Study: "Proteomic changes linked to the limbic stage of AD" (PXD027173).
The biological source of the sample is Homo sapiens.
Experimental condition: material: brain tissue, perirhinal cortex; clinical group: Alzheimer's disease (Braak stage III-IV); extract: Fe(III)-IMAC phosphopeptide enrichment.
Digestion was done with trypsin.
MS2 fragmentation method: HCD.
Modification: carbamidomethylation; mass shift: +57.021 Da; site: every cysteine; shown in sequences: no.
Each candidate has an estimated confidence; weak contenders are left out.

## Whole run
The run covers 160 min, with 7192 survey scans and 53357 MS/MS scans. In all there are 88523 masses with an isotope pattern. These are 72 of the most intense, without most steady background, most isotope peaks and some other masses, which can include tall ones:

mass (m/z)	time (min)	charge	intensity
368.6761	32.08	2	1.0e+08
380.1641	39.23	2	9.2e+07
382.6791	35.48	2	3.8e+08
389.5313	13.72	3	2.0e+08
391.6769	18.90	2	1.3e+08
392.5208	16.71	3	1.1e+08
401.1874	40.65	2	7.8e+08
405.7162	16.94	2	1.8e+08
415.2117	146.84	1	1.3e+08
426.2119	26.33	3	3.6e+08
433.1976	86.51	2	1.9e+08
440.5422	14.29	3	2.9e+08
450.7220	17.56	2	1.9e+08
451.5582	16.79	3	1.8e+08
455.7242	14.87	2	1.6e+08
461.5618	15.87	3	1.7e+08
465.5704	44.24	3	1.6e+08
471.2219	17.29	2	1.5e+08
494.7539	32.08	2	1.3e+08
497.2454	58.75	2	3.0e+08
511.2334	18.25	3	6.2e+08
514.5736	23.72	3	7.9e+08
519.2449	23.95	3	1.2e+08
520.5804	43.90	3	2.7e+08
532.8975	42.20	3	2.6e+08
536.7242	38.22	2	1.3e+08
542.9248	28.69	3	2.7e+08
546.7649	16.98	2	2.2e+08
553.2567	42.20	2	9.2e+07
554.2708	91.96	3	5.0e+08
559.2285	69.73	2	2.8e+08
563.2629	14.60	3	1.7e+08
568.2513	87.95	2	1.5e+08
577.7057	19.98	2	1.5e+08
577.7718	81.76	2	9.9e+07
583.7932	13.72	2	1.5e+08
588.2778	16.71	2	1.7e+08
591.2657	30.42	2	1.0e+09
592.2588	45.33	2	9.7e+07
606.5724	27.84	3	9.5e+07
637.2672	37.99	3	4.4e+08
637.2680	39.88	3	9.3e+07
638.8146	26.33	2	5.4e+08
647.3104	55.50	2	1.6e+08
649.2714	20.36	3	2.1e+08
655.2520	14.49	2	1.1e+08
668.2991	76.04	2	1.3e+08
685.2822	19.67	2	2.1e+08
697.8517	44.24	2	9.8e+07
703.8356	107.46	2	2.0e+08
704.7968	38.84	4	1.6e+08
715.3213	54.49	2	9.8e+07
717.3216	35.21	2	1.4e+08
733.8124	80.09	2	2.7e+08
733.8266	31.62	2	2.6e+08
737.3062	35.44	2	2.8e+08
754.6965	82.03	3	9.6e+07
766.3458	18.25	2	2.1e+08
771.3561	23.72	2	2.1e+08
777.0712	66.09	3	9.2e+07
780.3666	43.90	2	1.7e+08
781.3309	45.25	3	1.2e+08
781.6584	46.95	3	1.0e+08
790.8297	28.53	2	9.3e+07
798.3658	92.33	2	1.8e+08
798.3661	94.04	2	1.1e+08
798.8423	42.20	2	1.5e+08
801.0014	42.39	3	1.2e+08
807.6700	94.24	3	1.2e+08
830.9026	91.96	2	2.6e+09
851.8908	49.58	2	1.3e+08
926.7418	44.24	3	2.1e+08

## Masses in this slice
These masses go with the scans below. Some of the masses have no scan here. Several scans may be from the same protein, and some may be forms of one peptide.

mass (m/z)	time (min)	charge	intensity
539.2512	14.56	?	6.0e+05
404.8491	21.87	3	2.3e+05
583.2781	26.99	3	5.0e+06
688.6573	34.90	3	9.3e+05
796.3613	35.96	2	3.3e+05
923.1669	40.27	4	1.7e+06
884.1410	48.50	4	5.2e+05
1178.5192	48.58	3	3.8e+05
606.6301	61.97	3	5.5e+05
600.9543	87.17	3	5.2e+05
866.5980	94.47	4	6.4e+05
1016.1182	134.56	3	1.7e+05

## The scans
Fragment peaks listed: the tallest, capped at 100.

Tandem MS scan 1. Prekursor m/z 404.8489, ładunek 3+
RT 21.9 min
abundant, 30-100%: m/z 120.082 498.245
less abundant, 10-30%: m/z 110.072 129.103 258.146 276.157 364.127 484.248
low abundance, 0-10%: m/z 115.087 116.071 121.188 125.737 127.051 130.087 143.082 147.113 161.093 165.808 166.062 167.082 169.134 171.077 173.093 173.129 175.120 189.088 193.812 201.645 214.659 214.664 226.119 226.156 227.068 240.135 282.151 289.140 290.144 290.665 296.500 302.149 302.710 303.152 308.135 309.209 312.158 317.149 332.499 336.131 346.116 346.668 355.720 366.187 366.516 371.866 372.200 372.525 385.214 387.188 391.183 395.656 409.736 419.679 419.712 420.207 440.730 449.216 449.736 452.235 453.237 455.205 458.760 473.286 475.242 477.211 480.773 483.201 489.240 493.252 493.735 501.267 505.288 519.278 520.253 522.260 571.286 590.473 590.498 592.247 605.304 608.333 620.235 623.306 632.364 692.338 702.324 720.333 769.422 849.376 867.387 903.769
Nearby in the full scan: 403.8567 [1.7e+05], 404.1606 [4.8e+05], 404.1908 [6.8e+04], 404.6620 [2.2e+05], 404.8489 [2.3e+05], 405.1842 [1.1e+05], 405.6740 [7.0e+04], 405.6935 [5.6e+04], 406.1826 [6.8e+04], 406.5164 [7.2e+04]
Annotated peaks:
y1 147.113
y2 276.157
y3 391.183
y4 519.278
y5 632.364
y6 769.422
y6(2+) 385.214
y7(2+) 449.736
y1-H2O 129.103
y1-NH3 130.087
y2-H2O 258.146
y4-H2O 501.267
y7-H2O(2+) 440.730
y8-H3PO4(2+) 484.248
b4-H3PO4 483.201
b7-H3PO4(2+) 420.207
Imm-H 110.072
Imm-F 120.082
Proposed peptide: FS[Phospho]EHIKDEK (0.99)
Source protein: R3H domain-containing protein 2 (R3HDM2, Q9Y2K5)

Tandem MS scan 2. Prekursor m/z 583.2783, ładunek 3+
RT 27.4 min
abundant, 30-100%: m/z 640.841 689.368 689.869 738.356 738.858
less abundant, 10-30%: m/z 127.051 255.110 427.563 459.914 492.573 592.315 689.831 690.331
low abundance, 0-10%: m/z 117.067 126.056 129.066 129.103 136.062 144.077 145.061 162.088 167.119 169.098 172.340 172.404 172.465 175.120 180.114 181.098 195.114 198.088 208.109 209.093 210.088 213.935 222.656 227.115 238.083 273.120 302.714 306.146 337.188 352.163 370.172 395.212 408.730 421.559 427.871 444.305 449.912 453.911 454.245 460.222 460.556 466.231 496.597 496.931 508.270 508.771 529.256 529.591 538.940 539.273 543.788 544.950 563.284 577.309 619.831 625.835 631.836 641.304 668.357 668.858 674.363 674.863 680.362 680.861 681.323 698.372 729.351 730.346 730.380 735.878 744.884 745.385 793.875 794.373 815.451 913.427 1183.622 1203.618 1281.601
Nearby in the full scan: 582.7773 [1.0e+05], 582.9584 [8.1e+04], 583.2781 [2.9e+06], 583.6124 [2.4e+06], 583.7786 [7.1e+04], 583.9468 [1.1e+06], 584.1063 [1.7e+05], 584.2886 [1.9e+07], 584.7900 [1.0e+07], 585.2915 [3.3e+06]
Annotated peaks:
y1 175.120
y3 444.305
y3(2+) 222.656
y7 913.427
y11 1281.601
y11(2+) 641.304
y12(2+) 689.831
y13(2+) 738.356
y13(3+) 492.573
b2 145.061
b3 273.120
b4 370.172
y7-H3PO4 815.451
y9-H3PO4(2+) 508.270
y10-H3PO4(2+) 543.788
y11-H3PO4 1183.622
y11-H3PO4(2+) 592.315
y12-H3PO4(2+) 640.841
y12-NH3(2+) 681.323
y13-H3PO4(2+) 689.368
y13-H2O(2+) 729.351
y14-NH3(2+) 793.875
b2-H2O 127.051
b3-H2O 255.110
b4-H2O 352.163
a2 117.067
int PP-CO 167.119
int PA 169.098
int PP 195.114
int PPAA 337.188
int PPAAE 466.231
int PPPAAE 563.284
y9-H3PO4(2+) 13C 508.771
y13-H3PO4(2+) 13C 689.869
y12(2+) 13C 690.331
y13(2+) 13C 738.858
y14-NH3(2+) 13C 794.373
Proposed peptide: GSQPPPAAESQSS[Phospho]LRR (0.50); GSQPPPAAESQS[Phospho]SLRR (0.35); GSQPPPAAES[Phospho]QSSLRR (0.15)
Source protein: Band 4.1-like protein 2 (EPB41L2, O43491)

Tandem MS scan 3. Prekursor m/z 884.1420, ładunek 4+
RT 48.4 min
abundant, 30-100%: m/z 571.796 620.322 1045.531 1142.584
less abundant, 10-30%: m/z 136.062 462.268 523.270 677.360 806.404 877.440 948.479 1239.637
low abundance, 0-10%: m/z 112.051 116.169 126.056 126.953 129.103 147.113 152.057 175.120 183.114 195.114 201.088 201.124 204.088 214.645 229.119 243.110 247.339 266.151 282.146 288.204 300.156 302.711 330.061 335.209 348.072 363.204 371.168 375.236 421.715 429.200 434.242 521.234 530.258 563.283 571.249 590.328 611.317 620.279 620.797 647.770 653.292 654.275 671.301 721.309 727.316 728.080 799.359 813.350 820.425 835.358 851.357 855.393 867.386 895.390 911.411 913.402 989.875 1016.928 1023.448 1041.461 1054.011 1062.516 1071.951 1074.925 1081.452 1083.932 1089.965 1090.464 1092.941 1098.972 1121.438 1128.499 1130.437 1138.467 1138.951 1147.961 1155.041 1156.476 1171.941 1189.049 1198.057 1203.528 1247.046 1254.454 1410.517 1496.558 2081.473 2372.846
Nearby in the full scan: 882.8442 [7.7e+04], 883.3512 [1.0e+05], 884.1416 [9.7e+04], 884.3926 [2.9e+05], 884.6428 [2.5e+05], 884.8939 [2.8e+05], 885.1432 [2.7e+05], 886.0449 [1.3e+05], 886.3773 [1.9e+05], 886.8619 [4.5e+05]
Annotated peaks:
y1 175.120
y2 288.204
y3 375.236
y4 462.268
y5 590.328
y6 677.360
y7 806.404
y8 877.440
y9 948.479
y10 1045.531
y10(2+) 523.270
y11 1142.584
y11(2+) 571.796
y12 1239.637
y12(2+) 620.322
y16(2+) 820.425
y20(2+) 1062.516
y22(2+) 1203.528
y23(2+) 1247.046
b2 229.119
b3 300.156
b4 429.200
b6 671.301
b7 799.359
b8 913.402
b9 1041.461
b10 1128.499
b12 1410.517
b19(2+) 1083.932
b20(2+) 1147.961
y11-NH3(2+) 563.283
y12-H2O(2+) 611.317
y20-NH3(2+) 1054.011
y23-H3PO4(2+) 1198.057
b3-H2O 282.146
b6-H2O 653.292
b6-NH3 654.275
b8-H2O 895.390
b9-H2O 1023.448
b19-H2O(2+) 1074.925
b20-H3PO4(2+) 1098.972
b20-H2O(2+) 1138.951
a2 201.124
int PP 195.114
int AE 201.088
int NQ 243.110
int PPA 266.151
int PPPA 363.204
int NQQ 371.168
int PPPAA 434.242
Proposed peptide: EVAENQQNQSS[Phospho]DPEEEKGSQPPPAAESQSSLR (0.95)
Source protein: Band 4.1-like protein 2 (EPB41L2, O43491)

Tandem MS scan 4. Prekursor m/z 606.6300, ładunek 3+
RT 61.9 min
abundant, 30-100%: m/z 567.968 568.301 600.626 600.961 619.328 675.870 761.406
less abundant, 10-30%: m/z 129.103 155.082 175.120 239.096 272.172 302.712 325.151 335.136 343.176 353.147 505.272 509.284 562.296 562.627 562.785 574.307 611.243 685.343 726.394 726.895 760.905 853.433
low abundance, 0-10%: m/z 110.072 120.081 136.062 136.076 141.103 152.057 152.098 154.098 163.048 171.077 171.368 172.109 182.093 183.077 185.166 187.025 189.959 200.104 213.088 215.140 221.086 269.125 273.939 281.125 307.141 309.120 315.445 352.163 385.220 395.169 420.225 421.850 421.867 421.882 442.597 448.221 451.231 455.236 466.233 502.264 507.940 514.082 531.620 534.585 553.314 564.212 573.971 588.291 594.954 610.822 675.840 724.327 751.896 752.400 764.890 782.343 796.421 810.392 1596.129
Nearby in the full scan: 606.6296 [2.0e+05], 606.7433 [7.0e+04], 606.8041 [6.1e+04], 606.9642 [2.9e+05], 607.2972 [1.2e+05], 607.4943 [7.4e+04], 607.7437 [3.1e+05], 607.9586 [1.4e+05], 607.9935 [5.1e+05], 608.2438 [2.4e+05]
Annotated peaks:
y1 175.120
y3 451.231
y4 588.291
y5 685.343
y5(2+) 343.176
y7 853.433
y8(2+) 505.272
y9(2+) 562.785
y10(2+) 619.328
y11(2+) 675.870
y12(2+) 726.394
b2 200.104
y13-H3PO4(2+) 760.905
y14-H3PO4(2+) 796.421
b2-H2O 182.093
b2-NH3 183.077
b3-H3PO4 269.125
b5-NH3 564.212
a2 172.109
p-H3PO4(3+) 573.971
p-H2O(3+) 600.626
int TL 215.140
int IDR 385.220
Imm-H 110.072
Imm-F 120.081
p-H3PO4(3+) 13C 574.307
y12(2+) 13C 726.895
Proposed peptide: QAS[Phospho]TLIDRPAPHFER (0.98)
Source protein: Band 4.1-like protein 2 (EPB41L2, O43491)

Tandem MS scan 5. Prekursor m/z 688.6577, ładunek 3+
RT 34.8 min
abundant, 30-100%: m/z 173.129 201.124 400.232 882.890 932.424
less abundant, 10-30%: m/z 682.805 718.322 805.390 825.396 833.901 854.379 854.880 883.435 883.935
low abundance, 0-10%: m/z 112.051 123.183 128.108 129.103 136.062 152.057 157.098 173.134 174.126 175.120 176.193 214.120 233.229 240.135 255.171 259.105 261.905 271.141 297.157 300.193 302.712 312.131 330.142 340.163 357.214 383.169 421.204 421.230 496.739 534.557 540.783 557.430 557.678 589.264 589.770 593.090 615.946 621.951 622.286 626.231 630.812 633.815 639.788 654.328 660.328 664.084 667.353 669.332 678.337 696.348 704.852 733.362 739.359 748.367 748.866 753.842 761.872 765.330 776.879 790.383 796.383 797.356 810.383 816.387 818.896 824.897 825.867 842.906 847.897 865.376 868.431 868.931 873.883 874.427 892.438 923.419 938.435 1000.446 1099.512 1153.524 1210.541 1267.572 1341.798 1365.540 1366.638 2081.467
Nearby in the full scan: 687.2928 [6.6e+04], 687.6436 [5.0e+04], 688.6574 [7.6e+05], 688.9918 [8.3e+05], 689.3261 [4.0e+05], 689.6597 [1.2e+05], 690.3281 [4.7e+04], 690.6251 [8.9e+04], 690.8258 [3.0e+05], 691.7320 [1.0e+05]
Annotated peaks:
y1 175.120
y3 400.232
y6 765.330
y6(2+) 383.169
y8(2+) 496.739
y10(2+) 589.770
y12(2+) 682.805
y13(2+) 718.322
y14(2+) 753.842
y15(2+) 797.356
y16(2+) 825.867
y17(2+) 854.379
y18(2+) 882.890
y19(2+) 932.424
y19(3+) 621.951
b2 201.124
b3 300.193
b4 357.214
y6-H3PO4 667.353
y10-H3PO4(2+) 540.783
y12-H3PO4(2+) 633.815
y13-H3PO4(2+) 669.332
y14-H3PO4(2+) 704.852
y15-H3PO4(2+) 748.367
y16-H3PO4(2+) 776.879
y17-H3PO4(2+) 805.390
y18-H3PO4(2+) 833.901
y18-H2O(2+) 873.883
y19-H3PO4(2+) 883.435
y19-H2O(2+) 923.419
b17-H2O(2+) 733.362
a2 173.129
int VG-CO 129.103
int VG 157.098
int VGG 214.120
int GGGS 259.105
int VGGG 271.141
y19(3+) 13C 622.286
y15-H3PO4(2+) 13C 748.866
y17(2+) 13C 854.880
y19-H3PO4(2+) 13C 883.935
Proposed peptide: TVVGGGSAAGEGEARPST[Phospho]PQR (0.70); TVVGGGSAAGEGEARPS[Phospho]TPQR (0.30)
Source protein: XK-related protein 4 (XKR4, Q5GH76)

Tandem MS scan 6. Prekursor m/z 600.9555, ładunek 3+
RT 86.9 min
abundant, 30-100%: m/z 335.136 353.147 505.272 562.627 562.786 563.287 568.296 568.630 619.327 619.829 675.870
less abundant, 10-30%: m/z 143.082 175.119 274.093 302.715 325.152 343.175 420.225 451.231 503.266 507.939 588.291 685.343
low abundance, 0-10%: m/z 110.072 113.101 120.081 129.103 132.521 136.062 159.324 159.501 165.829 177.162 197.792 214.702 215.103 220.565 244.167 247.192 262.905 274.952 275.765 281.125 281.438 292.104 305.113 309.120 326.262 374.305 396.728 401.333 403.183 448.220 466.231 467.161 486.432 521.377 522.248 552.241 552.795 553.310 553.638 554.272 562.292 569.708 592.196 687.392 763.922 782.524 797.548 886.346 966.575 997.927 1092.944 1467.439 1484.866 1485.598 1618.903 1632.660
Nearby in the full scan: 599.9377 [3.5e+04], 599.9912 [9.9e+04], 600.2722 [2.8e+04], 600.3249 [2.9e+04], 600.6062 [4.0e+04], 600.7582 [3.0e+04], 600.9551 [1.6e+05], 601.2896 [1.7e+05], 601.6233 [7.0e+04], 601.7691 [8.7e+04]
Against scan 4, the neutral mass is about 17.02 Da lighter. The peaks in common include that scan's y3, y4, y5, y5(2+), y8(2+), y9(2+), y10(2+) and y11(2+).
Annotated peaks:
y1 175.119
y3 451.231
y4 588.291
y5 685.343
y5(2+) 343.175
y8(2+) 505.272
y9(2+) 562.786
y10(2+) 619.327
y11(2+) 675.870
y9-NH3(2+) 554.272
b4-H3PO4 353.147
b5-H3PO4 466.231
p-H3PO4(3+) 568.296
Imm-H 110.072
Imm-F 120.081
y9(2+) 13C 563.287
p-H3PO4(3+) 13C 568.630
y10(2+) 13C 619.829
Proposed peptide: [Gln->pyro-Glu]-QAS[Phospho]TLIDRPAPHFER (0.70); [Gln->pyro-Glu]-QAST[Phospho]LIDRPAPHFER (0.30)
Source protein: Band 4.1-like protein 2 (EPB41L2, O43491)

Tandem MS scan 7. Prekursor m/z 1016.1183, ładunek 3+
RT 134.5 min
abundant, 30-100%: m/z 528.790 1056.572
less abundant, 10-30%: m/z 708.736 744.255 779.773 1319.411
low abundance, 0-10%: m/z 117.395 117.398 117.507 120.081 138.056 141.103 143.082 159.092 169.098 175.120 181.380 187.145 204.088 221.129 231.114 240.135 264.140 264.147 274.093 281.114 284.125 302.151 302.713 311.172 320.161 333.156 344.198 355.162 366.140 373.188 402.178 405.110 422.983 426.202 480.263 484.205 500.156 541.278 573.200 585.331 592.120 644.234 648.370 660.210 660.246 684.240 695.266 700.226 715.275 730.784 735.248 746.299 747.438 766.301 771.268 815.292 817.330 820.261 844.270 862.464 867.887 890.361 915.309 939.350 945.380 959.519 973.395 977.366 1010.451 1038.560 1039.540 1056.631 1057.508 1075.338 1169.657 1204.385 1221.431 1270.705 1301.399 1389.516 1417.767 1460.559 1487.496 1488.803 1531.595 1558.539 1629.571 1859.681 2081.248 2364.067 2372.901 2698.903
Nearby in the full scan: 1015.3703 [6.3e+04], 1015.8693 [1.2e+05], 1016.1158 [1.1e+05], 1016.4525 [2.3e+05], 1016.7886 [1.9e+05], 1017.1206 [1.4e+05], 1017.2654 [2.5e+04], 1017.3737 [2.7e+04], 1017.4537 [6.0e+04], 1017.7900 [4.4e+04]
Annotated peaks:
y1 175.120
y6 648.370
y7 747.438
y8 862.464
y9 959.519
y9(2+) 480.263
y10 1056.572
y10(2+) 528.790
y11 1169.657
y11(2+) 585.331
y12 1270.705
y13 1417.767
y14 1488.803
b3 333.156
b4 500.156
b6 684.240
b7 844.270
b8 915.309
b9 1075.338
b10 1204.385
b11 1319.411
b13 1487.496
b14 1558.539
b15 1629.571
y10-H2O 1038.560
y10-NH3 1039.540
y20-H2O(2+) 1057.508
b4-H3PO4 402.178
b7-H3PO4 746.299
b8-H3PO4 817.330
b9-H3PO4 977.366
b11-H3PO4 1221.431
b11-H2O 1301.399
b13-H3PO4 1389.516
b14-H3PO4 1460.559
b15-H3PO4 1531.595
b17-H2O 1859.681
p-NH3(3+) 1010.451
int PA-CO 141.103
int AA 143.082
int PA 169.098
int PAA 240.135
int DPA 284.125
int AFT-H2O 302.151
int PAAA 311.172
int AFT 320.161
int DPAA 355.162
int CED 405.110
Imm-F 120.081
Proposed peptide: FGQS[Phospho]PSCACEDPAAAFTLPPDVATSTLR (0.98)
Source protein: XK-related protein 4 (XKR4, Q5GH76)

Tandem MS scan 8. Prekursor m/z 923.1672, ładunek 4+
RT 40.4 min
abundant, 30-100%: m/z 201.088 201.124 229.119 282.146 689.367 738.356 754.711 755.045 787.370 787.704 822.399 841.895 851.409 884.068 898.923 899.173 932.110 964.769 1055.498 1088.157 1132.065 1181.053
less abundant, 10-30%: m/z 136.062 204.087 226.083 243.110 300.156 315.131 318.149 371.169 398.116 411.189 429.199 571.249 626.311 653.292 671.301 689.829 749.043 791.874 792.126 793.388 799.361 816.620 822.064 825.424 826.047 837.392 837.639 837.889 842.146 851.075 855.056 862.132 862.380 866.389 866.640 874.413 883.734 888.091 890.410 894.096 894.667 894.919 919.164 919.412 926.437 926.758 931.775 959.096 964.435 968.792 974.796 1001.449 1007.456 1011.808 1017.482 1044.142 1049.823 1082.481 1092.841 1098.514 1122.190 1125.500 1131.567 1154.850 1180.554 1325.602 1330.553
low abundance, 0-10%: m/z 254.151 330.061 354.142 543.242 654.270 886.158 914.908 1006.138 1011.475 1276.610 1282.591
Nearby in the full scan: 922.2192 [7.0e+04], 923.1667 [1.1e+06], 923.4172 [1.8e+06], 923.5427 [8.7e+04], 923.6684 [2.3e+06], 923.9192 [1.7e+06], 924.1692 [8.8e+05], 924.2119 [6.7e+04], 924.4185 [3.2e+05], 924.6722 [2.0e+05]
Annotated peaks:
y12(2+) 689.829
y13(2+) 738.356
y16(2+) 874.413
y21(2+) 1180.554
y21(3+) 787.370
y24(3+) 883.734
y26(3+) 964.435
b2 229.119
b3 300.156
b4 429.199
b5 543.242
b6 671.301
b7 799.361
b12 1330.553
y13-H3PO4(2+) 689.367
y14-H2O(2+) 793.388
y15-NH3(2+) 837.392
y16-H3PO4(2+) 825.424
y21-H3PO4(2+) 1131.567
b3-H2O 282.146
b4-H2O 411.189
b6-H2O 653.292
b6-NH3 654.270
a2 201.124
int AEN 315.131
int NQQ 371.169
y21(3+) 13C 787.704
y15-NH3(2+) 13C 837.889
y24(3+) 13C 884.068
y21(2+) 13C 1181.053
Proposed peptide: EVAENQQNQSSDPEEEKGSQPPPAAESQS[Phospho]SLRR (0.35); EVAENQQNQSSDPEEEKGSQPPPAAESQSS[Phospho]LRR (0.30); EVAENQQNQSSDPEEEKGSQPPPAAES[Phospho]QSSLRR (0.25)
Source protein: Band 4.1-like protein 2 (EPB41L2, O43491)

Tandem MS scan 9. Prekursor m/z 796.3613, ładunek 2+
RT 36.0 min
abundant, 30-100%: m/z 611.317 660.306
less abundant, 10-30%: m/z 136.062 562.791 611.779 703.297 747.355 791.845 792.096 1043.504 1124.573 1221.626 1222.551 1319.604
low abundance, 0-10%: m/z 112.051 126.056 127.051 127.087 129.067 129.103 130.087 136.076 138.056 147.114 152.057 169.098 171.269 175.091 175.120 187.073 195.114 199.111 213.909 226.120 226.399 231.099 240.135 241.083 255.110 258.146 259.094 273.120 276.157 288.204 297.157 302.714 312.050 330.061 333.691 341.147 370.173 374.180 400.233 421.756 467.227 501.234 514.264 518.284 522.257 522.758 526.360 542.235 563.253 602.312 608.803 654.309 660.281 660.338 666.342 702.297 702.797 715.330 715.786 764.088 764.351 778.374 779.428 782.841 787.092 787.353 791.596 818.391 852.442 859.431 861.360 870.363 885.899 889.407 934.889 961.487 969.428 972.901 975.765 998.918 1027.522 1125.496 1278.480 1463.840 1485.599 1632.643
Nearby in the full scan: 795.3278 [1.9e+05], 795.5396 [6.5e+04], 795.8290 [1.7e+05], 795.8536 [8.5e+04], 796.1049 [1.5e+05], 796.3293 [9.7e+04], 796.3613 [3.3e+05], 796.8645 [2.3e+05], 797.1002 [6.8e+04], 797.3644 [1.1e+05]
Annotated peaks:
y1 175.120
y2 288.204
y4 542.235
y10 1125.496
y10(2+) 563.253
y11 1222.551
y11(2+) 611.779
y12 1319.604
y12(2+) 660.306
b3 273.120
b4 370.173
b5 467.227
y8-H3PO4 859.431
y10-H3PO4 1027.522
y10-H3PO4(2+) 514.264
y11-H3PO4 1124.573
y11-H3PO4(2+) 562.791
y12-H3PO4 1221.626
y12-H3PO4(2+) 611.317
y13-H2O(2+) 715.330
b2-H2O 127.051
b3-H2O 255.110
p-H2O(2+) 787.353
int PA 169.098
int PP 195.114
int QP 226.120
int PAA 240.135
Proposed peptide: GSQPPPAAESQSS[Phospho]LR (0.45); GSQPPPAAESQS[Phospho]SLR (0.40); GSQPPPAAES[Phospho]QSSLR (0.10)
Source protein: Band 4.1-like protein 2 (EPB41L2, O43491)

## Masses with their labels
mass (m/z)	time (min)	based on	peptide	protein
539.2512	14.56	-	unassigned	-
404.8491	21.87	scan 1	FS[Phospho]EHIKDEK	R3HDM2
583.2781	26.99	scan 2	GSQPPPAAESQSS[Phospho]LRR (site uncertain)	EPB41L2
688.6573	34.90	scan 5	TVVGGGSAAGEGEARPST[Phospho]PQR (site uncertain)	XKR4
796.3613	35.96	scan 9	GSQPPPAAESQSS[Phospho]LR (site uncertain)	EPB41L2
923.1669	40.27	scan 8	EVAENQQNQSSDPEEEKGSQPPPAAESQS[Phospho]SLRR (site uncertain)	EPB41L2
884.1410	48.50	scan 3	EVAENQQNQSS[Phospho]DPEEEKGSQPPPAAESQSSLR	EPB41L2
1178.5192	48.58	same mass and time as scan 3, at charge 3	EVAENQQNQSS[Phospho]DPEEEKGSQPPPAAESQSSLR	EPB41L2
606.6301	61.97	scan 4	QAS[Phospho]TLIDRPAPHFER	EPB41L2
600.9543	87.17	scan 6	[Gln->pyro-Glu]-QAS[Phospho]TLIDRPAPHFER (site uncertain)	EPB41L2
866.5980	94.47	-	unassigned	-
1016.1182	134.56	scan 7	FGQS[Phospho]PSCACEDPAAAFTLPPDVATSTLR	XKR4

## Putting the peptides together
- Scans 2, 3, 4, 6, 8 and 9: 5 peptides of Band 4.1-like protein 2 (EPB41L2, O43491). These scans cover residues 29-61 and 527-541 of its 1005 residues.
- Scans 5 and 7: 2 peptides of XK-related protein 4 (XKR4, Q5GH76). These scans cover residues 194-214 and 520-547 of its 650 residues.